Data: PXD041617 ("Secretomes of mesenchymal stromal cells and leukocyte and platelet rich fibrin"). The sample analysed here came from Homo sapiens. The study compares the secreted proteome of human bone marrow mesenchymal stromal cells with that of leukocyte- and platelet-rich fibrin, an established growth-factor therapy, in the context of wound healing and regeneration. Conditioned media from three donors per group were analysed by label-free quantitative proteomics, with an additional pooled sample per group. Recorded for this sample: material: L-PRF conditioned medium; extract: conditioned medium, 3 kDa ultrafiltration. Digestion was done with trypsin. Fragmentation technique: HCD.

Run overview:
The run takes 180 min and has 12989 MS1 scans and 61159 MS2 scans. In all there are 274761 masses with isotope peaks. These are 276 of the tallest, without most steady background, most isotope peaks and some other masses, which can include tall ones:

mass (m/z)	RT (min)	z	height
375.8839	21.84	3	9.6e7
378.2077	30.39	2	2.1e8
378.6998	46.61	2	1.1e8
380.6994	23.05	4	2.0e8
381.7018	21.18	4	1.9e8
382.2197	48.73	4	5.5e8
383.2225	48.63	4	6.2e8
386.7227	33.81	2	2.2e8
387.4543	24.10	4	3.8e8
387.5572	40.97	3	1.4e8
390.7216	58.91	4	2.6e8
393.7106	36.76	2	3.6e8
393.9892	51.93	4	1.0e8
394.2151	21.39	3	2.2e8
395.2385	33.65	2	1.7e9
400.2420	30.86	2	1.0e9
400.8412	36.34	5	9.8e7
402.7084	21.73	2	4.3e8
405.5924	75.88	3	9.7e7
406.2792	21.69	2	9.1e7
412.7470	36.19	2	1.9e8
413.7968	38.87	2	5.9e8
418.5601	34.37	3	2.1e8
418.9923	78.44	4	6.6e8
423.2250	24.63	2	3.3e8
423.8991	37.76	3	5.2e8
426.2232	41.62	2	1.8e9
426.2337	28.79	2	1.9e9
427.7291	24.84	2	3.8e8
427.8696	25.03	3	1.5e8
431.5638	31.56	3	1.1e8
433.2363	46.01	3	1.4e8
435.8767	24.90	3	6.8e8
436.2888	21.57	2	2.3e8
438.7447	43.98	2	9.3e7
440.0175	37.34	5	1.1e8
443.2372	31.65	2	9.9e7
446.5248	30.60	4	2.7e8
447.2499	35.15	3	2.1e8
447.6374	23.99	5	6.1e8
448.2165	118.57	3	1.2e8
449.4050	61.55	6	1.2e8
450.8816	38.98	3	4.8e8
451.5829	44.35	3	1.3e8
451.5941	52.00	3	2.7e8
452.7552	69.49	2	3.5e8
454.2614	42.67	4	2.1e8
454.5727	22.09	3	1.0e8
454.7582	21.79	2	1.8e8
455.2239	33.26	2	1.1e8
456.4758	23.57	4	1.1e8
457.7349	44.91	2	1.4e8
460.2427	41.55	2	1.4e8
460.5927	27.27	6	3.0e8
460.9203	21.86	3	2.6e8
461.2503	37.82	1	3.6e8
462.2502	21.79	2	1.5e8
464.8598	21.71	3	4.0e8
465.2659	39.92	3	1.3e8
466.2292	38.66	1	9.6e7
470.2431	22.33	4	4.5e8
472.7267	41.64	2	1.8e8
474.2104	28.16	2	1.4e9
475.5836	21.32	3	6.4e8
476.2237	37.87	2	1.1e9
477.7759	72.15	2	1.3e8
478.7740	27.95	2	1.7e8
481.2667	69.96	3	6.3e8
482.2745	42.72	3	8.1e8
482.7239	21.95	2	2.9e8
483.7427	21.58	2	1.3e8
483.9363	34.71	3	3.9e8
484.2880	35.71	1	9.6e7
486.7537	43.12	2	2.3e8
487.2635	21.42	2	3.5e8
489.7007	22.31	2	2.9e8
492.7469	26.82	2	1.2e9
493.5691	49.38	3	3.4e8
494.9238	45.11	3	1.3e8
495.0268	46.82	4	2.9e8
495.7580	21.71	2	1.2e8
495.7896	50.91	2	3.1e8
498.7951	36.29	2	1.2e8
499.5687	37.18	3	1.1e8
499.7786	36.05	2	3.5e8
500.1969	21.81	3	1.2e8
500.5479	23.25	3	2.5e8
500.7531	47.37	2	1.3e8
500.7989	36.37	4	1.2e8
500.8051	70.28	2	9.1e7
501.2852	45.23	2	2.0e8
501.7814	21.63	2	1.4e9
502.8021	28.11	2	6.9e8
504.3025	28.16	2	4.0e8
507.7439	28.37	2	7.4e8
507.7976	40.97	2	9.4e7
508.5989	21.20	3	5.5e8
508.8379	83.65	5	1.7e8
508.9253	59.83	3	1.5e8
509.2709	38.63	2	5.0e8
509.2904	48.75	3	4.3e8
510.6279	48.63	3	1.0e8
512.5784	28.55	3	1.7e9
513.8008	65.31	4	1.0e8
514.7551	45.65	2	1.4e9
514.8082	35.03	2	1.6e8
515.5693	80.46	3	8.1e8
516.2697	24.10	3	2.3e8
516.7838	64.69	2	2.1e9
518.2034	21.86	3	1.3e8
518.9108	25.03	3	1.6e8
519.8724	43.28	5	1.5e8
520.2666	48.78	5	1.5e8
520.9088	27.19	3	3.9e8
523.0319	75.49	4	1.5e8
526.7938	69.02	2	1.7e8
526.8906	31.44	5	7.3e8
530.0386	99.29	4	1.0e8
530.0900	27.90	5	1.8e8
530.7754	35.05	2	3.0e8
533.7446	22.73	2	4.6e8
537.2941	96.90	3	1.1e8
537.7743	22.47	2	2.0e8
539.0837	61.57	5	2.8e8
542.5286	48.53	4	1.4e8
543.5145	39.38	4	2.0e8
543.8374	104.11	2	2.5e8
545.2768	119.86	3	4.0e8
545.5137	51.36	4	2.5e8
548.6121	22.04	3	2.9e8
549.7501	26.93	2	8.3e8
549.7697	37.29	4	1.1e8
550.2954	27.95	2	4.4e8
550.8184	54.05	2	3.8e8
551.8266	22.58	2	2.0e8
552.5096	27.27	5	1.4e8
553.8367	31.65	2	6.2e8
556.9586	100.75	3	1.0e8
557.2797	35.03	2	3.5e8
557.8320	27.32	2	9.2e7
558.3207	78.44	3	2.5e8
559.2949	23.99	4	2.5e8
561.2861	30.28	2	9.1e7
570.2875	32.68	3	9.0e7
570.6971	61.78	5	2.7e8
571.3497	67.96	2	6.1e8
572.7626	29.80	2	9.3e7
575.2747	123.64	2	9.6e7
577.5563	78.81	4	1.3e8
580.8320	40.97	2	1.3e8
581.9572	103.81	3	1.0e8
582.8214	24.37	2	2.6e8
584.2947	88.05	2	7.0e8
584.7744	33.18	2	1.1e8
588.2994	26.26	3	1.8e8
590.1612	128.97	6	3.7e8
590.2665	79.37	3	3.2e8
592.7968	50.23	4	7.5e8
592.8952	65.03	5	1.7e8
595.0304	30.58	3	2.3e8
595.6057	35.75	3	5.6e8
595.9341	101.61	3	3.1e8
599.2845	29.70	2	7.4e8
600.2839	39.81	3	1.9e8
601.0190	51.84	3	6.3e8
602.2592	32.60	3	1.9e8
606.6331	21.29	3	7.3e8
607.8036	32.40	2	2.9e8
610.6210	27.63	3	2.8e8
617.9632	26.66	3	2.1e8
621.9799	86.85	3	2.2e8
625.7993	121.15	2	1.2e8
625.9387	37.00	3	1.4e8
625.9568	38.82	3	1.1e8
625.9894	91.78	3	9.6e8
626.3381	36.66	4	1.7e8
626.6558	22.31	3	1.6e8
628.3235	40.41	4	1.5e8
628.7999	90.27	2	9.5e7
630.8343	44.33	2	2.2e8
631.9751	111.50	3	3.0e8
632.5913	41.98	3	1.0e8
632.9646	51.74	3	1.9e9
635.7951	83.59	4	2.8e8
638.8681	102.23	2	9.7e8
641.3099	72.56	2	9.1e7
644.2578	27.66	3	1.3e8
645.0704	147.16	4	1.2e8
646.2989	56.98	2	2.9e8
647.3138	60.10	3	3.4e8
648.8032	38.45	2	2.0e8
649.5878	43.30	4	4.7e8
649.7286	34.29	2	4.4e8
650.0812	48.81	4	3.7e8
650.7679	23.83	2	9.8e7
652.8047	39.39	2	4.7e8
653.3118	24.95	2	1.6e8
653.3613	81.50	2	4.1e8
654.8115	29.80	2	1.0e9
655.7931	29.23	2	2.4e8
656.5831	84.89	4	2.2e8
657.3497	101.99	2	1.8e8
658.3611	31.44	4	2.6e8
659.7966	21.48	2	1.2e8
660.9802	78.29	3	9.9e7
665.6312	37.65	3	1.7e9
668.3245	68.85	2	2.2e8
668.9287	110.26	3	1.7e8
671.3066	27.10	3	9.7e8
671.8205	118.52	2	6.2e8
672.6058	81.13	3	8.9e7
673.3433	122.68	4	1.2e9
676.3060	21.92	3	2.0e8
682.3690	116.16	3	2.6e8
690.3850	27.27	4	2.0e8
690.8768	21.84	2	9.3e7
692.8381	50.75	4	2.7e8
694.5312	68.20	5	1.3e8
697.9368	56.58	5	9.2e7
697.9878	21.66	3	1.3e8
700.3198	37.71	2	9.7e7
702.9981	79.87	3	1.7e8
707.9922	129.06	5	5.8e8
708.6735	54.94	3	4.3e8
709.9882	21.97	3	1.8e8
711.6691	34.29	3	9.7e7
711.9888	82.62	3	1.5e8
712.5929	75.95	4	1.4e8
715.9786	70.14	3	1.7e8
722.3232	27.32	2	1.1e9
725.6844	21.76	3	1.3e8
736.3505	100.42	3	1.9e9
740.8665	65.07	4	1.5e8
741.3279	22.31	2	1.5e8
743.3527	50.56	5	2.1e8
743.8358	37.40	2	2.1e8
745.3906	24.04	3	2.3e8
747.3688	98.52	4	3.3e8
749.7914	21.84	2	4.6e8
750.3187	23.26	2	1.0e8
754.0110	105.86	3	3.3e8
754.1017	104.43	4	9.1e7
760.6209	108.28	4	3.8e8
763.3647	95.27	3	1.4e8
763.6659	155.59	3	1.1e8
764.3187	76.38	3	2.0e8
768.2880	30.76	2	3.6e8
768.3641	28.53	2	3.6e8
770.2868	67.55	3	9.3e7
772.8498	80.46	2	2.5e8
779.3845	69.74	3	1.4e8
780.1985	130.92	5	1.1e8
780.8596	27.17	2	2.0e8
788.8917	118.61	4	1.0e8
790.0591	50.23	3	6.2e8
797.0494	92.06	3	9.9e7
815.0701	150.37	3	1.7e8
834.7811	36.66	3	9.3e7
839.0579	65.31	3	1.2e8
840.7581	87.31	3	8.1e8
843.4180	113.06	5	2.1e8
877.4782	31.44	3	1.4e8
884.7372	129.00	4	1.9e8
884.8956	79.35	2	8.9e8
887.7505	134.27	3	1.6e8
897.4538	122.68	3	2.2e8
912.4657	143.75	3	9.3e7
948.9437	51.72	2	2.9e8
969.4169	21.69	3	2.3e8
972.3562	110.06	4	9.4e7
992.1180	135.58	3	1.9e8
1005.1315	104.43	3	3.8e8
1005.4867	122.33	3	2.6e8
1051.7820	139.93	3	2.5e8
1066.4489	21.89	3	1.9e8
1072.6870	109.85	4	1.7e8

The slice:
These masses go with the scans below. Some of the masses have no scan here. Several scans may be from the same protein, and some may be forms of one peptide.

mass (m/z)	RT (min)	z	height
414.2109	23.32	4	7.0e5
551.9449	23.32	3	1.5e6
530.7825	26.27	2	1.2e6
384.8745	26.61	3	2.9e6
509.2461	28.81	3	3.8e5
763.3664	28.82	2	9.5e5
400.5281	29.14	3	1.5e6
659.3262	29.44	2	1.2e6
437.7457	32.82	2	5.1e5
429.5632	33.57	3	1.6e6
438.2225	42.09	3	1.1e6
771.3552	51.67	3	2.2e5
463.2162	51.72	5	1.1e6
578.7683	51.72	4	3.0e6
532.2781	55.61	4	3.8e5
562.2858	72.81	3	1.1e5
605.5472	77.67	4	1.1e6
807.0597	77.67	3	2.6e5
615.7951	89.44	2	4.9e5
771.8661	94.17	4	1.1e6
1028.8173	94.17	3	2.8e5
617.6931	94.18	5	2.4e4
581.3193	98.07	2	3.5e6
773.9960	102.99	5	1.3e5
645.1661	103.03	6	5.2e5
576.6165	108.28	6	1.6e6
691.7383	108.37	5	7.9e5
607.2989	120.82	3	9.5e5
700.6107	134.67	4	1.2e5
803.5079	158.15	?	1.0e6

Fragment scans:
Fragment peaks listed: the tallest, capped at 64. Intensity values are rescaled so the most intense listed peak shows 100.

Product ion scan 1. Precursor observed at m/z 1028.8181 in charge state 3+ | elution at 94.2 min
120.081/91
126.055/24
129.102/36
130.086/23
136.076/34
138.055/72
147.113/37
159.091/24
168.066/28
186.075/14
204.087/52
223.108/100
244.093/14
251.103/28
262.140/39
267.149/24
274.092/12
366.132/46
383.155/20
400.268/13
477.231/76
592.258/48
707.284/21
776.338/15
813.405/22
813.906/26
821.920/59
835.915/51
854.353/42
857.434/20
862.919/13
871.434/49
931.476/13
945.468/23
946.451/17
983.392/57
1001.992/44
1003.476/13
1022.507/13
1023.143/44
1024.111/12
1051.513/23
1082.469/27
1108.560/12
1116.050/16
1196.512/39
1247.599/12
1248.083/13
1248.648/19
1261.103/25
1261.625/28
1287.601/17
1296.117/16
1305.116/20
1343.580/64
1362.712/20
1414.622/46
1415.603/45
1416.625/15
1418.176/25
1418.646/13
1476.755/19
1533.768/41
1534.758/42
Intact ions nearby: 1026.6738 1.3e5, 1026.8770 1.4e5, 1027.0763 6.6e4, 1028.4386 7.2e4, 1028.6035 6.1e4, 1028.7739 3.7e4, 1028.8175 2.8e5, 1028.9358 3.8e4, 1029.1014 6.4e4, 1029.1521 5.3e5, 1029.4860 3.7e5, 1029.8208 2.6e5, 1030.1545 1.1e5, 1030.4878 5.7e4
Plausible peptides: {"SYDQATSLRILNNGHAFNVEFDDSQDK": "99%"}
Protein: Carbonic anhydrase 2 (CA2, P00918)
Marked peaks:
imm F	120.081
y1-H2O	129.102
y1-NH3	130.086
imm Y	136.076
y1	147.113
a2	223.108
int. DQ	244.093
b2	251.103
y2	262.140
b3	366.132
y4	477.231
y5	592.258
y6	707.284
y13^2+	776.338
b15^2+	835.915
y7	854.353
b16-NH3^2+	862.919
b16^2+	871.434
y8	983.392
b18^2+	1001.992
b9	1022.507
precursor-NH3^3+	1023.143
b19^2+	1051.513
y9	1082.469
b20^2+	1116.050
y10	1196.512
b11	1248.648
y23-NH3^2+	1287.601
y23^2+	1296.117
y11	1343.580
b12	1362.712
y12	1414.622
b13	1476.755
b14	1533.768
b14 isotope	1534.758

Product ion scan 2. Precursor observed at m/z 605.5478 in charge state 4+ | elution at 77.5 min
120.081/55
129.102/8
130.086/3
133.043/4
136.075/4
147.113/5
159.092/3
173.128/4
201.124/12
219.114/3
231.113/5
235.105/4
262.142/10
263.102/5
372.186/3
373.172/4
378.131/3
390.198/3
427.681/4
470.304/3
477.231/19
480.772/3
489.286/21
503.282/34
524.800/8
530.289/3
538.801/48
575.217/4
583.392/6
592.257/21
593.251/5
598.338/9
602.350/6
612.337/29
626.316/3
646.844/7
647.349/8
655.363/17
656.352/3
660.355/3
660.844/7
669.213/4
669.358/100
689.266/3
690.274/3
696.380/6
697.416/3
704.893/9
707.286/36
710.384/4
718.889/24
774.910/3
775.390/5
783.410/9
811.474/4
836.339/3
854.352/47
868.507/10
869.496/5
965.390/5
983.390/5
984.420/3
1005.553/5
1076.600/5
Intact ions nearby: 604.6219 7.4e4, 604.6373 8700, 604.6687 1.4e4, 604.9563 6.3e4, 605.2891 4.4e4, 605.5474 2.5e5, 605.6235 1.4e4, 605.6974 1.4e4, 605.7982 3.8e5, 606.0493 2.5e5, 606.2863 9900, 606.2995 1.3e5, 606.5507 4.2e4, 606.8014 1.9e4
Compared with scan 1, the neutral mass is about 665.27 Da lighter. Recurring here: that scan's y1, y2, y4, y5, y6, y7 and y8. Shifted by that mass, divided by the ion's charge: that scan's b11 to 583.392 (b5 here), b13 to 811.474 (b7 here), b14 to 868.507 (b8 here), b15^2+ to 503.282 (b9^2+ here), b16^2+ to 538.801 (b10^2+ here).
Plausible peptides: {"SLRILNNGHAFNVEFDDSQDK": "99%"}
Protein: Carbonic anhydrase 2 (CA2, P00918)
Marked peaks:
imm F	120.081
y1-H2O	129.102
y1-NH3	130.086
y1	147.113
a2	173.128
b2	201.124
int. AF	219.114
int. FD-CO	235.105
y2	262.142
int. FD	263.102
y3-H2O	372.186
y3-NH3	373.172
int. FDD	378.131
y3	390.198
y7^2+	427.681
b4	470.304
y4	477.231
b9^2+	503.282
b10-NH3^2+	530.289
b10^2+	538.801
b5	583.392
y5	592.257
b11^2+	612.337
b12-H2O^2+	660.355
b12-NH3^2+	660.844
b12^2+	669.358
y6-H2O	689.266
y6	707.286
b13-NH3^2+	710.384
b13^2+	718.889
b14-NH3^2+	774.910
b14^2+	783.410
b7	811.474
y7-H2O	836.339
y7	854.352
b8	868.507
y8-H2O	965.390
y8	983.390
b9	1005.553
b10	1076.600

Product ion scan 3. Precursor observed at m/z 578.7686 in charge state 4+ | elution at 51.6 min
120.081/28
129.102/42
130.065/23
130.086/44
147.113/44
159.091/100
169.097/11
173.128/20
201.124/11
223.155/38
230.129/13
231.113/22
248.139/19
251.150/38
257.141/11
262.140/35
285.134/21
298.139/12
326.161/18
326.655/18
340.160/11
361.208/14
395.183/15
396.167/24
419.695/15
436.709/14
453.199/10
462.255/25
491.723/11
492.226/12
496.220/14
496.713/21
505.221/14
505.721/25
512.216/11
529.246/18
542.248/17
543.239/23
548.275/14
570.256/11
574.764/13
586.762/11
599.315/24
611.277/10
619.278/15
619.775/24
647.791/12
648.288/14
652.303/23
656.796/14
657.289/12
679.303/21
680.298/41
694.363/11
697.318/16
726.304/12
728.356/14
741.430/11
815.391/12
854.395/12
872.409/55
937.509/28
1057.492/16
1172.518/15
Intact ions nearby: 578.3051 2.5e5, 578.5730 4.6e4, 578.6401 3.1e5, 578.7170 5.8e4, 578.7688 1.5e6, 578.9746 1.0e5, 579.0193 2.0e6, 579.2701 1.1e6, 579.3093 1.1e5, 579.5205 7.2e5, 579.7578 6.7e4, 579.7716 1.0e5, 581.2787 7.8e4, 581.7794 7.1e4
Plausible peptides: {"QFHFHWGSLDGQGSEHTVDK": "99%"}
Protein: Carbonic anhydrase 2 (CA2, P00918)
Marked peaks:
imm F	120.081
y1-H2O	129.102
y1-NH3	130.086
y1	147.113
imm W	159.091
int. SL-CO	173.128
int. SL	201.124
a2	248.139
int. FH-CO	257.141
y2	262.140
int. FH	285.134
b5-H2O^2+	340.160
y3	361.208
b3-H2O	395.183
b3-NH3	396.167
y8^2+	436.709
y4	462.255
y9-NH3^2+	492.226
b8-H2O^2+	505.221
b8-NH3^2+	505.721
y10^2+	529.246
b4-H2O	542.248
b4-NH3	543.239
y11^2+	586.762
y5	599.315
b10-H2O^2+	619.278
b10-NH3^2+	619.775
b11-H2O^2+	647.791
b11-NH3^2+	648.288
b11^2+	656.796
b5-H2O	679.303
b5-NH3	680.298
b5	697.318
y6	728.356
y7	815.391
y8-H2O	854.395
y8	872.409
y10	1057.492
y11	1172.518

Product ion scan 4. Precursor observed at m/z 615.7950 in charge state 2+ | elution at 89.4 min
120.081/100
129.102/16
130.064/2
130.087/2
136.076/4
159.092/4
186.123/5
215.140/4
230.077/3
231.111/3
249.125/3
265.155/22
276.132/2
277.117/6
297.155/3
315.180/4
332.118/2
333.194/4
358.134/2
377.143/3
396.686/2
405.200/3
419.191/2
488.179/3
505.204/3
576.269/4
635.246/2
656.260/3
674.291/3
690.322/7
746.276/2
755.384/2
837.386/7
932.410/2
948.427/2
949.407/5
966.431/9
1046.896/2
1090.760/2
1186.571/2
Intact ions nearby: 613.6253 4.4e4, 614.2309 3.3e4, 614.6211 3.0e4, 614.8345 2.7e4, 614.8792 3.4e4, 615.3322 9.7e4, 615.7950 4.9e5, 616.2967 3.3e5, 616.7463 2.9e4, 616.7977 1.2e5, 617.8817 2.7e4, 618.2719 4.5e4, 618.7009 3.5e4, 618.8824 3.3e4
Plausible peptides: {"GKFQDNFEFV": "99%"}
Protein: Microtubule-associated protein RP/EB family member 1 (MAPRE1, Q15691)
Marked peaks:
imm F	120.081
b2	186.123
int. DN	230.077
int. FE-CO	249.125
y2	265.155
int. FQ	276.132
int. FE	277.117
b3-H2O	315.180
b3	333.194
int. QDN	358.134
int. DNF	377.143
b7^2+	419.191
int. FQDN	505.204
b5	576.269
b6	690.322
b7	837.386
b8-H2O	948.427
b8-NH3	949.407
b8	966.431

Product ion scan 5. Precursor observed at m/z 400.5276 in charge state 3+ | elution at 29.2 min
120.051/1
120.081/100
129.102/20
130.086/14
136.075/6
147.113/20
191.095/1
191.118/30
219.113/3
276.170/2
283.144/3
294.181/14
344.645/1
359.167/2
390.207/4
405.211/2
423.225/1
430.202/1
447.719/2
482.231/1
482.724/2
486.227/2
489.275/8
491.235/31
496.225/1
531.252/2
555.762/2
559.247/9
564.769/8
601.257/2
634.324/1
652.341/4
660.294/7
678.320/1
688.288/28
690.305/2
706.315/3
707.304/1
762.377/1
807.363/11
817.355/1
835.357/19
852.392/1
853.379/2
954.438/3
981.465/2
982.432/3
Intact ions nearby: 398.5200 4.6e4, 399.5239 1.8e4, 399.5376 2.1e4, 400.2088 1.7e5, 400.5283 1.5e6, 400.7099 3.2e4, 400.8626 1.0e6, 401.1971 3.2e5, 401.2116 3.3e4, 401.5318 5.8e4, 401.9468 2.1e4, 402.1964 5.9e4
Plausible peptides: {"AFSDRAEEFK": "99%"}
Protein: Peroxiredoxin-1 (PRDX1, Q06830)
Marked peaks:
imm F	120.081
y1-H2O	129.102
y1-NH3	130.086
y1	147.113
a2	191.118
b2	219.113
y2-H2O	276.170
y2	294.181
int. SDR	359.167
y6^2+	390.207
y3-H2O	405.211
y3	423.225
int. SDRA	430.202
y7^2+	447.719
y8-H2O^2+	482.231
y8-NH3^2+	482.724
int. RAEE	486.227
y8^2+	491.235
y9-H2O^2+	555.762
y9^2+	564.769
y6-NH3	762.377
y8	981.465

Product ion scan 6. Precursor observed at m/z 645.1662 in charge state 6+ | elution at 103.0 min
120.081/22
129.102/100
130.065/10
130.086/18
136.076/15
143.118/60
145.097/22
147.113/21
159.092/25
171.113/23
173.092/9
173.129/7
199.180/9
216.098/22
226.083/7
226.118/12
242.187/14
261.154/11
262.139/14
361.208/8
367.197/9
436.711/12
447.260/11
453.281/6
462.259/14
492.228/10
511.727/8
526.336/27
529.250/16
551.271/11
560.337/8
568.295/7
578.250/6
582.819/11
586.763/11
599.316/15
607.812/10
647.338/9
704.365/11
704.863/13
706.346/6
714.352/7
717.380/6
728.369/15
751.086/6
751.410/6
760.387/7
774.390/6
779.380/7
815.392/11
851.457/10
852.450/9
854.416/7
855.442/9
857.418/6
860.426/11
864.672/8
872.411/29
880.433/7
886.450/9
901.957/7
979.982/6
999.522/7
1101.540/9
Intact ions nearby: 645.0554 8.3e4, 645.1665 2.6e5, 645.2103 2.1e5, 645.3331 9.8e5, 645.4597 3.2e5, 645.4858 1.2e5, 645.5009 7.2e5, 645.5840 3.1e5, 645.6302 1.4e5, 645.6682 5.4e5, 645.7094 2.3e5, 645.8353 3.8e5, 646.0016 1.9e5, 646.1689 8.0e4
Relative to scan 3, the neutral mass is about 1553.91 Da heavier. Shared peaks include scan 3's y3, y4, y5, y7, y8, y8^2+, y10^2+ and y11^2+.
Plausible peptides: {"AVLKGGPLDGTYRLIQFHFHWGSLDGQGSEHTVDK": "90%"}
Protein: Carbonic anhydrase 2 (CA2, P00918)
Marked peaks:
imm F	120.081
y1-H2O	129.102
y1-NH3	130.086
imm Y	136.076
a2	143.118
y1	147.113
imm W	159.092
b2	171.113
int. LK	242.187
y2	262.139
y3	361.208
y8^2+	436.711
y4	462.259
y9-NH3^2+	492.228
b6	526.336
y10^2+	529.250
y11-NH3^2+	578.250
y11^2+	586.763
y5	599.316
b20^3+	751.086
y7	815.392
y8	872.411

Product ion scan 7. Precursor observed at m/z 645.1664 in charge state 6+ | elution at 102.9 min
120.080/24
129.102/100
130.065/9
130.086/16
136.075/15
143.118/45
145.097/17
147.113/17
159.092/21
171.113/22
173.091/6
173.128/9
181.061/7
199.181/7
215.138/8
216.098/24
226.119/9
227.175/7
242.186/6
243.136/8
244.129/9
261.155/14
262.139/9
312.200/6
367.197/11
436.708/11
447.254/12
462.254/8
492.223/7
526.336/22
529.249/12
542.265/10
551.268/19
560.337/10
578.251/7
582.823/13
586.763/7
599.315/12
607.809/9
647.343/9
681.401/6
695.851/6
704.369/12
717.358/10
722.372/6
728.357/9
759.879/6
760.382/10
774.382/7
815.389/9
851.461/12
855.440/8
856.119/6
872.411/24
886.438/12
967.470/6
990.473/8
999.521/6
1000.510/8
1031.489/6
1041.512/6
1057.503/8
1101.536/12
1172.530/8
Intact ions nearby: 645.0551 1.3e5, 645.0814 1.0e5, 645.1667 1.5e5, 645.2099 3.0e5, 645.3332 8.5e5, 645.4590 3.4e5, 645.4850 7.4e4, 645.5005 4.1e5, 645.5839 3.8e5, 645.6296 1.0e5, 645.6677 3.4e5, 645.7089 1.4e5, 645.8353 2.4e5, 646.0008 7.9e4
Same precursor as scan 6 and at about the same time. The peaks in common include that scan's y2, y4, y5, y7, y8, y8^2+, y10^2+ and y11^2+.
Plausible peptides: {"AVLKGGPLDGTYRLIQFHFHWGSLDGQGSEHTVDK": "90%"}
Protein: Carbonic anhydrase 2 (CA2, P00918)
Marked peaks:
imm F	120.080
y1-H2O	129.102
y1-NH3	130.086
imm Y	136.075
a2	143.118
y1	147.113
imm W	159.092
b2	171.113
int. LI-CO	199.181
int. LI	227.175
int. LK	242.186
y2-H2O	244.129
y2	262.139
b7^2+	312.200
y8^2+	436.708
y4	462.254
y9-NH3^2+	492.223
b6	526.336
y10^2+	529.249
y11-NH3^2+	578.251
y11^2+	586.763
y5	599.315
y6	728.357
y7	815.389
y8	872.411
y10	1057.503
y11	1172.530

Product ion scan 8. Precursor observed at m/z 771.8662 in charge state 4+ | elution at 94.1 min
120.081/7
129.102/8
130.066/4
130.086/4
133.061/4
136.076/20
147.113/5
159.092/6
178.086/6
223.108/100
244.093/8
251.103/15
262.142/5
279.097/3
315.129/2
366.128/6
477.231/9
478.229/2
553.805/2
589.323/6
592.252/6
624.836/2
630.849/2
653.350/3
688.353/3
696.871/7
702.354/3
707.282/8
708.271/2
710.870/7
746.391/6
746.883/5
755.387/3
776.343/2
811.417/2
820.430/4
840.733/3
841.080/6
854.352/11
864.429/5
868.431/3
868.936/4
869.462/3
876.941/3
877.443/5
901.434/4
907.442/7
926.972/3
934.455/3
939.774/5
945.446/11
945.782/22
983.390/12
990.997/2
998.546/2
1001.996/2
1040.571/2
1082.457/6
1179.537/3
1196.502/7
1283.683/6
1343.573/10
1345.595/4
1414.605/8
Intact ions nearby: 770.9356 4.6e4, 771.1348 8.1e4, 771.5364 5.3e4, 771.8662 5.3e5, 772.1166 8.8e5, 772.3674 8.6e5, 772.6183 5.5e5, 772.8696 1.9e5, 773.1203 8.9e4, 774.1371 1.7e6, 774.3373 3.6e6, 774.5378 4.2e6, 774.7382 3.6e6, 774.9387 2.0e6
The same neutral mass as scan 1, in a different charge state and at about the same time. The peaks in common include scan 1's y6, y7, y8, y9, y10, y11, y12 and y13^2+.
Plausible peptides: {"SYDQATSLRILNNGHAFNVEFDDSQDK": "99%"}
Protein: Carbonic anhydrase 2 (CA2, P00918)
Marked peaks:
imm F	120.081
y1-H2O	129.102
y1-NH3	130.086
imm Y	136.076
y1	147.113
a2	223.108
int. DQ	244.093
b2	251.103
y2	262.142
int. YD	279.097
int. DQA	315.129
b3	366.128
y4	477.231
y5	592.252
b11^2+	624.836
y6	707.282
y13^2+	776.343
y22^3+	840.733
y7	854.352
y23^3+	864.429
y25^3+	945.446
y25^3+ isotope	945.782
y8	983.390
b18^2+	1001.996
y9	1082.457
y10	1196.502
y11	1343.573
y12	1414.605

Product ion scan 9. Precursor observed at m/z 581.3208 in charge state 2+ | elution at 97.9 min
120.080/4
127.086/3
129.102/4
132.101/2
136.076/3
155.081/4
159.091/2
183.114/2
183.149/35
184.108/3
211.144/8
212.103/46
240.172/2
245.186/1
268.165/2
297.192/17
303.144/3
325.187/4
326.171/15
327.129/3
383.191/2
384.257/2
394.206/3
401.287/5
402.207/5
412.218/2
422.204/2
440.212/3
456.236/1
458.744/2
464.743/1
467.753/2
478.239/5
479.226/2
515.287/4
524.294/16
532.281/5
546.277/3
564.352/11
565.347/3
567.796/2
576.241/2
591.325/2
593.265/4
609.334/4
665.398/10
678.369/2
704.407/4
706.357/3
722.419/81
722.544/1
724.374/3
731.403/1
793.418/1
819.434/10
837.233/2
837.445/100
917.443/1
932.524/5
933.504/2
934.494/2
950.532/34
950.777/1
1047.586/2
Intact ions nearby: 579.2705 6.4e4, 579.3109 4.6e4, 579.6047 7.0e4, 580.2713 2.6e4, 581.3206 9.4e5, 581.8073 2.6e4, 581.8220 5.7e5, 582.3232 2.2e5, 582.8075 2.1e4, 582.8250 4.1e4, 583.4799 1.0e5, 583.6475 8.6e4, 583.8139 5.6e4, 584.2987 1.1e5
Plausible peptides: {"GGPLDGTYRLI": "90%"}
Protein: Carbonic anhydrase 2 (CA2, P00918)
Marked peaks:
int. GP-CO	127.086
y1	132.101
imm Y	136.076
int. GP	155.081
int. PL-CO	183.149
a3	184.108
int. PL	211.144
b3	212.103
y2	245.186
int. GPL	268.165
a4	297.192
b4	325.187
int. PLD	326.171
int. GPLD	383.191
y3-NH3	384.257
y3	401.287
a5	412.218
b5-H2O	422.204
b5	440.212
int. GTYR	478.239
b6-H2O	479.226
y9-H2O^2+	515.287
y9^2+	524.294
y4	564.352
y5	665.398
y6-H2O	704.407
y6	722.419
y7-H2O	819.434
y7	837.445
b9	917.443
y8-H2O	932.524
y8-NH3	933.504
y8	950.532
y9	1047.586

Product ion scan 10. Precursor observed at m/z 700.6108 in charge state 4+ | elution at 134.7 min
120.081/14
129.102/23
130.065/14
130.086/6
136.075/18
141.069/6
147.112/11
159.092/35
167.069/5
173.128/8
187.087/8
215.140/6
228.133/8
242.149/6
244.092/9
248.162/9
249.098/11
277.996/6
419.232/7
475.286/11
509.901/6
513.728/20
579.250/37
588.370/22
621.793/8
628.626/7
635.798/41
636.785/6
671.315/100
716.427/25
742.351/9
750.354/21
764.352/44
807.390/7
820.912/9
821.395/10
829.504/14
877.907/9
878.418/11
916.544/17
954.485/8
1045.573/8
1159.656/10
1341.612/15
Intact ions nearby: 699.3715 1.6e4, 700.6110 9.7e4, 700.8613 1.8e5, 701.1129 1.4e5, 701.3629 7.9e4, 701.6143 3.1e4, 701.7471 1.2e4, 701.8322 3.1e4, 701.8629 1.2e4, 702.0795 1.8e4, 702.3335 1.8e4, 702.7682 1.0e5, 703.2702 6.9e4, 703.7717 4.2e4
Plausible peptides: {"TSDNLSRHDMLAWINESLQLNLTK": "99%"}
Protein: Microtubule-associated protein RP/EB family member 1 (MAPRE1, Q15691)
Marked peaks:
y1-H2O	129.102
y1-NH3	130.086
y1	147.112
imm W	159.092
int. LT	215.140
int. NL	228.133
int. LQ	242.149
int. NE	244.092
y2	248.162
y4	475.286
b13^3+	509.901
b9^2+	513.728
b10^2+	579.250
y5	588.370
b16^3+	628.626
b11^2+	635.798
b12^2+	671.315
y6	716.427
b13^2+	764.352
b14^2+	820.912
y7	829.504
b15^2+	877.907
y8	916.544
y9	1045.573
b12	1341.612

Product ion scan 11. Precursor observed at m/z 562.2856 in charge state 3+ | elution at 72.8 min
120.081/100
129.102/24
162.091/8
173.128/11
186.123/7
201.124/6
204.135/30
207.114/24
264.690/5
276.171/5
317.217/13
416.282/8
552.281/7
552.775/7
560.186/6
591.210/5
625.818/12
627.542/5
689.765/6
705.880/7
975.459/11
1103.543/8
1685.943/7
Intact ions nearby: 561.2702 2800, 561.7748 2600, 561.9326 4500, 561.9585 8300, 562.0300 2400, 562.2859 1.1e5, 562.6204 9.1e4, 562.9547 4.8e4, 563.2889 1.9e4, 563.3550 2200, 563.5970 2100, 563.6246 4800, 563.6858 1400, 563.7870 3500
Plausible peptides: {"FSTVFKDDDDVVIGK": "90%"}
Protein: Actin-related protein 2/3 complex subunit 2 (ARPC2, O15144)
Marked peaks:
imm F	120.081
y1-H2O	129.102
int. TV-CO	173.128
y2-H2O	186.123
int. TV	201.124
y2	204.135
a2	207.114
int. FK	276.171
y3	317.217
y4	416.282
y10^2+	552.281
y11^2+	625.818
y9	975.459
y10	1103.543

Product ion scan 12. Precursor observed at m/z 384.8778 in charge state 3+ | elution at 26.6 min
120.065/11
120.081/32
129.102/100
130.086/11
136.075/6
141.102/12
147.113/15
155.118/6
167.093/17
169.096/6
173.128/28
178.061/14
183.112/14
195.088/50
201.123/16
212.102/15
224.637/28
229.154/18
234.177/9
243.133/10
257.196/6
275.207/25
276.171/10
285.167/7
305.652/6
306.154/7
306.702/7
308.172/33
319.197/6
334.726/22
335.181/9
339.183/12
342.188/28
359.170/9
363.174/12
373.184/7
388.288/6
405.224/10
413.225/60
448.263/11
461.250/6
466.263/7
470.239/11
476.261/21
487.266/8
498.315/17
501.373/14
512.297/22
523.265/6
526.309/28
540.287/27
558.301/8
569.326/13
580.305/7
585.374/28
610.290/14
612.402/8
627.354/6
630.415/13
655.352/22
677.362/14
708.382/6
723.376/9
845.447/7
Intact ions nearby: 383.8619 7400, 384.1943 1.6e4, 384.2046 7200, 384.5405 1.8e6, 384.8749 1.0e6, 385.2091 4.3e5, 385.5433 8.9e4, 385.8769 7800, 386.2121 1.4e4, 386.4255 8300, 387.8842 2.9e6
Plausible peptides: {"IGHPAPNFKAT": "99%"}
Protein: Peroxiredoxin-1 (PRDX1, Q06830)
Marked peaks:
y1	120.065
imm F	120.081
b3	308.172
y3	319.197
b7-H2O^2+	335.181
y6^2+	339.183
b4	405.224
a5	448.263
y4	466.263
b5	476.261
y5	580.305
y6	677.362
y8	845.447

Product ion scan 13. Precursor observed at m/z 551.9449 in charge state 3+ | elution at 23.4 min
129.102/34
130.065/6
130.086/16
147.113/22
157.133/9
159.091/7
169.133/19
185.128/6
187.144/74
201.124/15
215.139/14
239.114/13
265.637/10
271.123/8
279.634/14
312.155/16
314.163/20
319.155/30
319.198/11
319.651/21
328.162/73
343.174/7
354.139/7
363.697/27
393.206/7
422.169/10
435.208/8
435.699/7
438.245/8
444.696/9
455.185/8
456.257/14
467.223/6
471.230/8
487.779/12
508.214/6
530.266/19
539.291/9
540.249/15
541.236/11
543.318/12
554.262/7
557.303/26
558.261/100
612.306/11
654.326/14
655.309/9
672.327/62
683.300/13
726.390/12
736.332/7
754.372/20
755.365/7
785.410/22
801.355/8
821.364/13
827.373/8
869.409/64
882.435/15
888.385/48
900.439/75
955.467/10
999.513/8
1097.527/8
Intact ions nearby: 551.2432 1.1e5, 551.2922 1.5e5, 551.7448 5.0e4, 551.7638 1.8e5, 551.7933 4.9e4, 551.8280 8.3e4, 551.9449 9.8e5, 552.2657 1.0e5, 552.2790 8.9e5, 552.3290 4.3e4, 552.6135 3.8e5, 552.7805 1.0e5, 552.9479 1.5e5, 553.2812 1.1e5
Plausible peptides: {"GERQSPVDIDTHTAK": "99%"}
Protein: Carbonic anhydrase 2 (CA2, P00918)
Marked peaks:
y1-H2O	129.102
y1-NH3	130.086
y1	147.113
y2-NH3	201.124
int. TH	239.114
b5-NH3^2+	271.123
b5^2+	279.634
int. PVD	312.155
b6-H2O^2+	319.155
y3	319.198
b6-NH3^2+	319.651
b6^2+	328.162
b3	343.174
int. DTH	354.139
y7^2+	393.206
b8^2+	435.208
y4-H2O	438.245
int. DTHT	455.185
y4	456.257
int. IDTH	467.223
b4	471.230
a5	530.266
y5-H2O	539.291
b5-H2O	540.249
b5-NH3	541.236
y5	557.303
b5	558.261
y6-H2O	654.326
b6	655.309
y6	672.327
a7	726.390
b7	754.372
y7	785.410
b8	869.409
y8-H2O	882.435
y8	900.439
y9	999.513
b10	1097.527

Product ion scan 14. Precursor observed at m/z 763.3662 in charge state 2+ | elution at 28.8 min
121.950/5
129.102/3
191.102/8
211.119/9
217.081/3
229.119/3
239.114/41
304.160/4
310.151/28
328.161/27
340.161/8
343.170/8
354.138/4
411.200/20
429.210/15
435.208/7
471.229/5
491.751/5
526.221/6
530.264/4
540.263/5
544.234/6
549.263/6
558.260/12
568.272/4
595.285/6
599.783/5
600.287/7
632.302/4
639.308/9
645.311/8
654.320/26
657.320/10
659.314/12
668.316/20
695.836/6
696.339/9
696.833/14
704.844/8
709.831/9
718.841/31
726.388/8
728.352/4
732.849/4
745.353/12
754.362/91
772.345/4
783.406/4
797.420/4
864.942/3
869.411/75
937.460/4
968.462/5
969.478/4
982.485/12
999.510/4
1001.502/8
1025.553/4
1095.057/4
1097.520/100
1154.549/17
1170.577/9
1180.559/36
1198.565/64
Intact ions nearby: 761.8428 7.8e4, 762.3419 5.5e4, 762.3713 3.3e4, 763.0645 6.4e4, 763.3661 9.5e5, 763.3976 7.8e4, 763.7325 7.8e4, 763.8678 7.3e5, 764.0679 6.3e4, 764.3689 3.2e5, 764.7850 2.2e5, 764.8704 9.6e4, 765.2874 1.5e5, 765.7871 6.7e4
Against scan 13, the neutral mass is about 128.10 Da lighter. The peaks in common include scan 13's b3, b4, b5, b8, b8^2+ and b10. Shifted by that mass: that scan's y3 to 191.102 (y2 here), y4 to 328.161 (y3 here), y5 to 429.210 (y4 here), y6 to 544.234 (y5 here), y7 to 657.320 (y6 here).
Plausible peptides: {"GERQSPVDIDTHTA": "99%"}
Protein: Carbonic anhydrase 2 (CA2, P00918)
Marked peaks:
y2	191.102
int. TH-CO	211.119
int. DT	217.081
int. DI	229.119
int. TH	239.114
y3-H2O	310.151
y3	328.161
int. THT	340.161
b3	343.170
int. DTH	354.138
y4-H2O	411.200
y4	429.210
b8^2+	435.208
b4	471.229
b9^2+	491.751
y5-H2O	526.221
a5	530.264
int. PVDID	540.263
y5	544.234
b10^2+	549.263
b5	558.260
b11^2+	599.783
b11^2+ isotope	600.287
y6-H2O	639.308
y6	657.320
b12-H2O^2+	659.314
b12^2+	668.316
b13-H2O^2+	709.831
b13^2+	718.841
precursor-H2O^2+	754.362
y7	772.345
b8	869.411
y9	968.462
b9	982.485
b10	1097.520
a11	1170.577
b11-H2O	1180.559
b11	1198.565

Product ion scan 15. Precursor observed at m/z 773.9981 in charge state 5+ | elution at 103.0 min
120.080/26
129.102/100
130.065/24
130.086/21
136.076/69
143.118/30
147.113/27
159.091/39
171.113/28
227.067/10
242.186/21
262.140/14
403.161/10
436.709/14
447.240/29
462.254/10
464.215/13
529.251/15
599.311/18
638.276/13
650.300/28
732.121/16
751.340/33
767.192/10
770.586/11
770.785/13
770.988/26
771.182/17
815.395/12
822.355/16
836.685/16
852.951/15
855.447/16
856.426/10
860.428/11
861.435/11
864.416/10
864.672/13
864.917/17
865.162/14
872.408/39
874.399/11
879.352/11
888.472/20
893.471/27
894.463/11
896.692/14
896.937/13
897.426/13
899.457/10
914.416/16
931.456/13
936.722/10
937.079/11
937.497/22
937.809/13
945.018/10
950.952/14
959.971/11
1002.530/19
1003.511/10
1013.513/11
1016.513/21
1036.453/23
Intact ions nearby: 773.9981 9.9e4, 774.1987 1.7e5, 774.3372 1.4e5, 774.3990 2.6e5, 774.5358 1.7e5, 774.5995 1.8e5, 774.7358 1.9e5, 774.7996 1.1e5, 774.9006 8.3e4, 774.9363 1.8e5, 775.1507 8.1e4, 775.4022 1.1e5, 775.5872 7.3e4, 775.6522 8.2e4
Same neutral mass as scan 6, in a different charge state and at about the same time. The peaks in common include that scan's y1, y2, y4, y5, y7, y8, y8^2+ and y10^2+.
Plausible peptides: {"AVLKGGPLDGTYRLIQFHFHWGSLDGQGSEHTVDK": "60%"}
Protein: Carbonic anhydrase 2 (CA2, P00918), if the peptide is right
Marked peaks:
imm F	120.080
y1-H2O	129.102
y1-NH3	130.086
imm Y	136.076
a2	143.118
y1	147.113
imm W	159.091
b2	171.113
y2	262.140
y8^2+	436.709
y4	462.254
y10^2+	529.251
y5	599.311
precursor-NH3^5+	770.586
precursor-NH3^5+ isotope	770.785
precursor-NH3^5+ 2nd isotope	770.988
precursor-NH3^5+ 3rd isotope	771.182
y7	815.395
y8	872.408

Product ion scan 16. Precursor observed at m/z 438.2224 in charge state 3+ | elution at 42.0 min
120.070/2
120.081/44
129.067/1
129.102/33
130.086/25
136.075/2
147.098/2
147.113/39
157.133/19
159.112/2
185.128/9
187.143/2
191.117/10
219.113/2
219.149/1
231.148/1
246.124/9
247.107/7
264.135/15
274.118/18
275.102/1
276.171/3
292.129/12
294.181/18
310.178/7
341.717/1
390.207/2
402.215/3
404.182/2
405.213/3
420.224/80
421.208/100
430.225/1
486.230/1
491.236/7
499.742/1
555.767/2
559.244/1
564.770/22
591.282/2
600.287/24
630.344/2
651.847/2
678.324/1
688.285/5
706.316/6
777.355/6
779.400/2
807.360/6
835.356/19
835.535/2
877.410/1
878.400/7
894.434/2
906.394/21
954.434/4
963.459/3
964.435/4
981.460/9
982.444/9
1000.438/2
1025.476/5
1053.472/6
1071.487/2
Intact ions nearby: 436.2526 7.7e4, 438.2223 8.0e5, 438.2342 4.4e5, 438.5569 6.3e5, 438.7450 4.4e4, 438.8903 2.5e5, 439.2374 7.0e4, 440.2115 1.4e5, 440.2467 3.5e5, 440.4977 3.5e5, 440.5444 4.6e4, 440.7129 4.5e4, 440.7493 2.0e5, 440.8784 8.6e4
Compared with scan 5, this peptide measures about 113.08 Da heavier. The peaks in common include scan 5's y1, y2, y6^2+, y8, y8^2+ and y9^2+.
Plausible peptides: {"IAFSDRAEEFK": "99%"}
Protein: Peroxiredoxin-1 (PRDX1, Q06830)
Marked peaks:
imm F	120.081
y1-H2O	129.102
y1-NH3	130.086
y1	147.113
a2	157.133
b2	185.128
y2-H2O	276.171
y2	294.181
y6^2+	390.207
y3-H2O	405.213
int. RAEE	486.230
y8^2+	491.236
y9-H2O^2+	555.767
y9^2+	564.770
y10-H2O^2+	591.282
y10^2+	600.287
y6	779.400
y7-NH3	877.410
y7	894.434
y8-H2O	963.459
y8-NH3	964.435
y8	981.460

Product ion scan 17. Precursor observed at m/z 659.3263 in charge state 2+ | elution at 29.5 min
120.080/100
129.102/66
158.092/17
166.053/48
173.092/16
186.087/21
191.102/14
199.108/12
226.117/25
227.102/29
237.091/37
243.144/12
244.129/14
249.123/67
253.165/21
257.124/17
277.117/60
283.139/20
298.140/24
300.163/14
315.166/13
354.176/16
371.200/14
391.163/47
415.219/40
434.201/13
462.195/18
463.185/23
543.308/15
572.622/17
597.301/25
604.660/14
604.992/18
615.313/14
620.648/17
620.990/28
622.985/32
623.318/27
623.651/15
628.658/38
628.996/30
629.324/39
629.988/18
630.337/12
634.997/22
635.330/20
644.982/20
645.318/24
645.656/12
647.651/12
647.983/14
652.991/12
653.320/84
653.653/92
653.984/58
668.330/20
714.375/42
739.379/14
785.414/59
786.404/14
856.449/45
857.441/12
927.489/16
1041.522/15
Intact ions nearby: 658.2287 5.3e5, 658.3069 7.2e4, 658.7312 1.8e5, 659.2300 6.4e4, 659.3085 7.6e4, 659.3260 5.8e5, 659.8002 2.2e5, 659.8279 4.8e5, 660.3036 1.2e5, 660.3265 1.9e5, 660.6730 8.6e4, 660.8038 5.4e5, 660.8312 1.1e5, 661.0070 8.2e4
Plausible peptides: {"FENAAAGNKPEAV": "99%"}
Protein: Actin-related protein 2/3 complex subunit 2 (ARPC2, O15144)
Marked peaks:
imm F	120.080
a2	249.123
int. NAA	257.124
b2	277.117
int. PEA	298.140
int. GNK	300.163
int. AGNK	371.200
b3	391.163
y4	415.219
a4	434.201
b4	462.195
y5	543.308
y7	714.375
y8	785.414
y9	856.449
y10	927.489
y11	1041.522

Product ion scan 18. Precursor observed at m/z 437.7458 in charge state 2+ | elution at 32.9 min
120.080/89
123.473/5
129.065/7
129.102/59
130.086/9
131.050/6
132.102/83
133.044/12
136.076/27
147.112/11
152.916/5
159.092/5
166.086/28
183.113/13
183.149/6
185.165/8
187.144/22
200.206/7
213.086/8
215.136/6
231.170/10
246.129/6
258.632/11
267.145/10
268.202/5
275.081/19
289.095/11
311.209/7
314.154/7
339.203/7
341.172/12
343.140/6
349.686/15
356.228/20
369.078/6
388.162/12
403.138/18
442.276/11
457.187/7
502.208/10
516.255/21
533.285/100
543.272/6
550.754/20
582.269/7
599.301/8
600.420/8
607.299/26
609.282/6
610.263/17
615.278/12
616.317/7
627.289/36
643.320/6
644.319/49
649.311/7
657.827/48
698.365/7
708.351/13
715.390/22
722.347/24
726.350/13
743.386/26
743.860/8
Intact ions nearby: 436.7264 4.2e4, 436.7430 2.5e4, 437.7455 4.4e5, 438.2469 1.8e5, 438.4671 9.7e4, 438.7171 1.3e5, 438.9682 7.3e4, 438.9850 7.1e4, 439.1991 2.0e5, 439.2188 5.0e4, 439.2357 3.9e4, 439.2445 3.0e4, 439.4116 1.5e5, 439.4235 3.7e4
Plausible peptides: {"KLNC[Carbamidomethyl]QVI": "90%"}
Protein: Peroxiredoxin-1 (PRDX1, Q06830)
Marked peaks:
y1	132.102
imm C(cam)	133.044
y2	231.170
b4^2+	258.632
b3-NH3	339.203
b3	356.228
int. LNC[Carbamidomethyl]	388.162
int. NC[Carbamidomethyl]Q	403.138
int. NC[Carbamidomethyl]QV	502.208
b4	516.255
b5-NH3	627.289
b5	644.319
a6	715.390
b6	743.386

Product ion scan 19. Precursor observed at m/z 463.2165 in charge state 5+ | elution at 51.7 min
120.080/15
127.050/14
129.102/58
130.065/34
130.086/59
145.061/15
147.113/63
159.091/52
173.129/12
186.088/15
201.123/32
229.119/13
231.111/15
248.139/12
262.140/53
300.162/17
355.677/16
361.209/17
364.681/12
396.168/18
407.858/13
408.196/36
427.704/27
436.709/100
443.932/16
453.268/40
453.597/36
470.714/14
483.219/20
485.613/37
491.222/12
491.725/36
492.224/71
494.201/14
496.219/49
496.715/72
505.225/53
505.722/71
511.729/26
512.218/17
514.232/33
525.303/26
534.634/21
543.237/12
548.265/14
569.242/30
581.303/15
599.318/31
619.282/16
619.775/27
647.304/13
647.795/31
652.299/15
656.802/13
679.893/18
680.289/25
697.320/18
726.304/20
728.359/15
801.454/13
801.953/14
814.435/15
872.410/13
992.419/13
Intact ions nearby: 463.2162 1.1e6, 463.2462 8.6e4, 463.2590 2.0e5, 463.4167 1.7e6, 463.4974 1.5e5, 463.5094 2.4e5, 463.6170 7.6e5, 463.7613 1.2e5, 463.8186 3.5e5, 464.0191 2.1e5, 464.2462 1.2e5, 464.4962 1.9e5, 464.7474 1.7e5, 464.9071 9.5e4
The same neutral mass as scan 3, in a different charge state and at about the same time. The peaks in common include scan 3's b11^2+, y1, y2, y3, y5, y6, y8 and y8^2+.
Plausible peptides: {"QFHFHWGSLDGQGSEHTVDK": "99%"}
Protein: Carbonic anhydrase 2 (CA2, P00918)
Marked peaks:
imm F	120.080
int. GS-H2O	127.050
y1-H2O	129.102
y1-NH3	130.086
int. GS	145.061
y1	147.113
imm W	159.091
int. SL-CO	173.129
int. GQ	186.088
int. SL	201.123
int. LD	229.119
a2	248.139
y2	262.140
y5^2+	300.162
y6-H2O^2+	355.677
y3	361.209
y6^2+	364.681
b3-NH3	396.168
y7^2+	408.196
y8-H2O^2+	427.704
y8^2+	436.709
b7^2+	470.714
y9-H2O^2+	491.725
y9-NH3^2+	492.224
b8-H2O^2+	505.225
b8-NH3^2+	505.722
b8^2+	514.232
b4-NH3	543.237
y5-H2O	581.303
y5	599.318
b10-H2O^2+	619.282
b10-NH3^2+	619.775
b11-H2O^2+	647.795
b11^2+	656.802
b5-NH3	680.289
b5	697.320
y6	728.359
y8	872.410

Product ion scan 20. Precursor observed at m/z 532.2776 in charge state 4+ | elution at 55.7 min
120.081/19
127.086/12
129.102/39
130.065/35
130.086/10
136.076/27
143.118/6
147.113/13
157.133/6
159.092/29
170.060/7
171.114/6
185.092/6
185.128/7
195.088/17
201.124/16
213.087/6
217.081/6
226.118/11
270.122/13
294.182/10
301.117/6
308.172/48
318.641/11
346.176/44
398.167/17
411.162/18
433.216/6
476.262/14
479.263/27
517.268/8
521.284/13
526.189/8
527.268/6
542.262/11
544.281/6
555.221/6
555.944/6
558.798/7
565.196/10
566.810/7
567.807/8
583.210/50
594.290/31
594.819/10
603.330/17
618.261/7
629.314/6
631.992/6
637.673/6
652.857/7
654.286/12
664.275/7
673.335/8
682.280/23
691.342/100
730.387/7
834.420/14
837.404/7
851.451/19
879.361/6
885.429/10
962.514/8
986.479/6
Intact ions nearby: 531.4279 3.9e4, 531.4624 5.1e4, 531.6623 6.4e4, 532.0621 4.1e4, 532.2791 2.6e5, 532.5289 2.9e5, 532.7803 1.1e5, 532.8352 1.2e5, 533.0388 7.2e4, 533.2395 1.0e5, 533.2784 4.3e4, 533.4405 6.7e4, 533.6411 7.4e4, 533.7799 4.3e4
Plausible peptides: {"IGHPAPNFKATAVMPDGQFK": "99%"}
Protein: Peroxiredoxin-1 (PRDX1, Q06830)
Marked peaks:
imm F	120.081
y1-H2O	129.102
y1-NH3	130.086
a2	143.118
y1	147.113
b2	171.114
int. PD-CO	185.092
int. GH	195.088
int. PD	213.087
y2	294.182
int. DGQ	301.117
b3	308.172
y6^2+	346.176
int. PDGQ	398.167
b5	476.262
y4	479.263
b11-H2O^2+	558.798
b11^2+	567.807
y5	594.290
b12-NH3^2+	594.819
b12^2+	603.330
b13^2+	652.857
y6-H2O	673.335
y6	691.342
b8	834.420
b9	962.514

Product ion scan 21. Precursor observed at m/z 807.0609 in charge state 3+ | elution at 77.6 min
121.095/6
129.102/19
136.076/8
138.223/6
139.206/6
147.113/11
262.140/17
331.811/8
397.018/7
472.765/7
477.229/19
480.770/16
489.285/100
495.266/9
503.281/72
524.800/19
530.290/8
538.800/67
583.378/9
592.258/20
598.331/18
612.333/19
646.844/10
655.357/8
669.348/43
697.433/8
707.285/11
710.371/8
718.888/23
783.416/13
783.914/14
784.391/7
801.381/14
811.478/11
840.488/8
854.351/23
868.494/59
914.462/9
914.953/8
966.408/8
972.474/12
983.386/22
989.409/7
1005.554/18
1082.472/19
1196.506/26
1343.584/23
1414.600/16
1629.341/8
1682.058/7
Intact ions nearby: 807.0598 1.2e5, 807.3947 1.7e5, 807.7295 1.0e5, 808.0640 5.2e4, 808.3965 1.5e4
The same neutral mass as scan 2, in a different charge state and at about the same time. The peaks in common include that scan's b14^2+, y1, y2, y4, y5, y6, y7 and y8.
Plausible peptides: {"SLRILNNGHAFNVEFDDSQDK": "99%"}
Protein: Carbonic anhydrase 2 (CA2, P00918)
Marked peaks:
y1-H2O	129.102
y1	147.113
y2	262.140
y4	477.229
b9^2+	503.281
b10-NH3^2+	530.290
b10^2+	538.800
y5	592.258
b11^2+	612.333
b12^2+	669.348
b6	697.433
y6	707.285
b13-NH3^2+	710.371
b13^2+	718.888
b14^2+	783.416
b14^2+ isotope	783.914
precursor-NH3^3+	801.381
b7	811.478
y7	854.351
b8	868.494
b16^2+	914.462
y8	983.386
b9	1005.554
y9	1082.472
y10	1196.506
y11	1343.584
y12	1414.600

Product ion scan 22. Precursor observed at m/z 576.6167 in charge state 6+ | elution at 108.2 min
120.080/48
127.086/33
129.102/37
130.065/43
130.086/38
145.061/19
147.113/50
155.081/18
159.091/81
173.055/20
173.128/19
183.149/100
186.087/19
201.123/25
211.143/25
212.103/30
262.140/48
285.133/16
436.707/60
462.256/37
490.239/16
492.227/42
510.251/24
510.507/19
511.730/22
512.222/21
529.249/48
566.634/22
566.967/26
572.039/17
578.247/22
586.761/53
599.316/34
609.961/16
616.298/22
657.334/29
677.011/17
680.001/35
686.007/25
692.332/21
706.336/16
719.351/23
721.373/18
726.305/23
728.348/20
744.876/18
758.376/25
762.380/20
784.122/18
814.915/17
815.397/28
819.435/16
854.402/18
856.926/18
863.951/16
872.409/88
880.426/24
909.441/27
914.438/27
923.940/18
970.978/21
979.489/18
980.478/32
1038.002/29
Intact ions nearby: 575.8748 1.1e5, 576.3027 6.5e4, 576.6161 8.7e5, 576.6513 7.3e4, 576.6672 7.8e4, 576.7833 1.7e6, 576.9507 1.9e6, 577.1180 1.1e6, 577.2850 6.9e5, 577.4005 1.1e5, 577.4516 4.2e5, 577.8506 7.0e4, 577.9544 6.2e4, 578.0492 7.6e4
Compared with scan 6, this peptide measures about 411.30 Da lighter. Shared peaks include that scan's y2, y4, y5, y7, y8, y8^2+, y10^2+ and y11^2+.
Plausible peptides: {"GGPLDGTYRLIQFHFHWGSLDGQGSEHTVDK": "90%"}
Protein: Carbonic anhydrase 2 (CA2, P00918)
Marked peaks:
imm F	120.080
int. GP-CO	127.086
y1-H2O	129.102
y1-NH3	130.086
int. GS	145.061
y1	147.113
int. GP	155.081
imm W	159.091
int. DG	173.055
int. SL-CO	173.128
int. PL-CO	183.149
int. GQ	186.087
int. SL	201.123
int. PL	211.143
b3	212.103
y2	262.140
int. FH	285.133
y8^2+	436.707
y4	462.256
y9-NH3^2+	492.227
y10^2+	529.249
y11-NH3^2+	578.247
y11^2+	586.761
y5	599.316
y14-H2O^2+	706.336
y6	728.348
y7	815.397
y8-H2O	854.402
y8	872.409

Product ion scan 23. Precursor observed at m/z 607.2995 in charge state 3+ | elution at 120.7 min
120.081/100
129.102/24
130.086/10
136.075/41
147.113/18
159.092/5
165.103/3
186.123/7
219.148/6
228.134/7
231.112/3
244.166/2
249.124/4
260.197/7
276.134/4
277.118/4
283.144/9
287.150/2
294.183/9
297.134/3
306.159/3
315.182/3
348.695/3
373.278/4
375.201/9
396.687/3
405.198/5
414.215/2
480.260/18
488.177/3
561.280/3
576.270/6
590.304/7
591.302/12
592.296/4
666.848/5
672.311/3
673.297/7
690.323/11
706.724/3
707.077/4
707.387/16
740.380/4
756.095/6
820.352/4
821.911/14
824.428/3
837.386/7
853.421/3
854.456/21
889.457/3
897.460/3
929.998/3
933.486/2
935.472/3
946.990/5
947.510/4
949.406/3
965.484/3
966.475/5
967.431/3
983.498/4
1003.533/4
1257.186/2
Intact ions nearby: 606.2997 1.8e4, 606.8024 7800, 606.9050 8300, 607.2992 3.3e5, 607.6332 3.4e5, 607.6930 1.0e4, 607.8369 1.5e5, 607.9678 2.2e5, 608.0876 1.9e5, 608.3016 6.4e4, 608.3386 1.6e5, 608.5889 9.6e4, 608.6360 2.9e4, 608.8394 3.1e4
Compared with scan 4, this peptide measures about 589.30 Da heavier. Shared peaks include scan 4's b2, b6 and b7. Moved by the same mass: scan 4's y2 to 854.456 (y6 here).
Plausible peptides: {"GKFQDNFEFVQWFK": "99%"}
Protein: Microtubule-associated protein RP/EB family member 1 (MAPRE1, Q15691)
Marked peaks:
imm F	120.081
y1-H2O	129.102
y1-NH3	130.086
y1	147.113
imm W	159.092
b2	186.123
int. VQ	228.134
int. FE-CO	249.124
int. FQ	276.134
int. FE	277.118
y2	294.183
b3-H2O	315.182
int. FVQ	375.201
int. VQW	414.215
y3	480.260
int. FVQW	561.280
b6-H2O	672.311
b6-NH3	673.297
b6	690.323
y5	707.387
b7	837.386
y6	854.456
b8-NH3	949.406
y7-H2O	965.484
y7-NH3	966.475
y7	983.498

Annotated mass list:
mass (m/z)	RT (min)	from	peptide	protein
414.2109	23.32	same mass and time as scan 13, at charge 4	GERQSPVDIDTHTAK	CA2
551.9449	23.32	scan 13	GERQSPVDIDTHTAK	CA2
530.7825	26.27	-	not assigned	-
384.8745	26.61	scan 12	IGHPAPNFKAT	PRDX1
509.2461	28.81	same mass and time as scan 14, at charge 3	GERQSPVDIDTHTA	CA2
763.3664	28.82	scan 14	GERQSPVDIDTHTA	CA2
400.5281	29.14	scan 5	AFSDRAEEFK	PRDX1
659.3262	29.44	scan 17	FENAAAGNKPEAV	ARPC2
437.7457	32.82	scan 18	KLNC[Carbamidomethyl]QVI	PRDX1
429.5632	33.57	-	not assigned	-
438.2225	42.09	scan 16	IAFSDRAEEFK	PRDX1
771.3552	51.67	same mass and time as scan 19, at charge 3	QFHFHWGSLDGQGSEHTVDK	CA2
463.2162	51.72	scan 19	QFHFHWGSLDGQGSEHTVDK	CA2
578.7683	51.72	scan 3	QFHFHWGSLDGQGSEHTVDK	CA2
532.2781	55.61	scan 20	IGHPAPNFKATAVMPDGQFK	PRDX1
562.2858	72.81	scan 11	FSTVFKDDDDVVIGK	ARPC2
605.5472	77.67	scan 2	SLRILNNGHAFNVEFDDSQDK	CA2
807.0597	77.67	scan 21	SLRILNNGHAFNVEFDDSQDK	CA2
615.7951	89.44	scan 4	GKFQDNFEFV	MAPRE1
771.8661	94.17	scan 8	SYDQATSLRILNNGHAFNVEFDDSQDK	CA2
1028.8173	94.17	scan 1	SYDQATSLRILNNGHAFNVEFDDSQDK	CA2
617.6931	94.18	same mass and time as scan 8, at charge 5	SYDQATSLRILNNGHAFNVEFDDSQDK	CA2
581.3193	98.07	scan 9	GGPLDGTYRLI	CA2
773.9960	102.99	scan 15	AVLKGGPLDGTYRLIQFHFHWGSLDGQGSEHTVDK (uncertain)	CA2, if the peptide is right
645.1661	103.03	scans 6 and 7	AVLKGGPLDGTYRLIQFHFHWGSLDGQGSEHTVDK	CA2
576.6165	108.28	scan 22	GGPLDGTYRLIQFHFHWGSLDGQGSEHTVDK	CA2
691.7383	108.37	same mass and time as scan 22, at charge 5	GGPLDGTYRLIQFHFHWGSLDGQGSEHTVDK	CA2
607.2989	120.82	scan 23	GKFQDNFEFVQWFK	MAPRE1
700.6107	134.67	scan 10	TSDNLSRHDMLAWINESLQLNLTK	MAPRE1
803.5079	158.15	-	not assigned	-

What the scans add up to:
- Scans 1, 2, 3, 6, 7, 8, 9, 13, 14, 19, 21 and 22: 8 peptides of Carbonic anhydrase 2 (CA2, P00918). These scans cover residues 25-39 and 50-111 of its 260 residues. Scan 15 may belong here too.
- Scans 4, 10 and 23: 3 peptides of Microtubule-associated protein RP/EB family member 1 (MAPRE1, Q15691). These scans cover residues 11-34 and 99-112 of its 268 residues.
- Scans 5, 12, 16, 18 and 20: 5 peptides of Peroxiredoxin-1 (PRDX1, Q06830). These scans cover residues 8-27 and 57-74 of its 199 residues.
- Scans 11 and 17: 2 peptides of Actin-related protein 2/3 complex subunit 2 (ARPC2, O15144). These scans cover residues 19-31 and 165-179 of its 300 residues.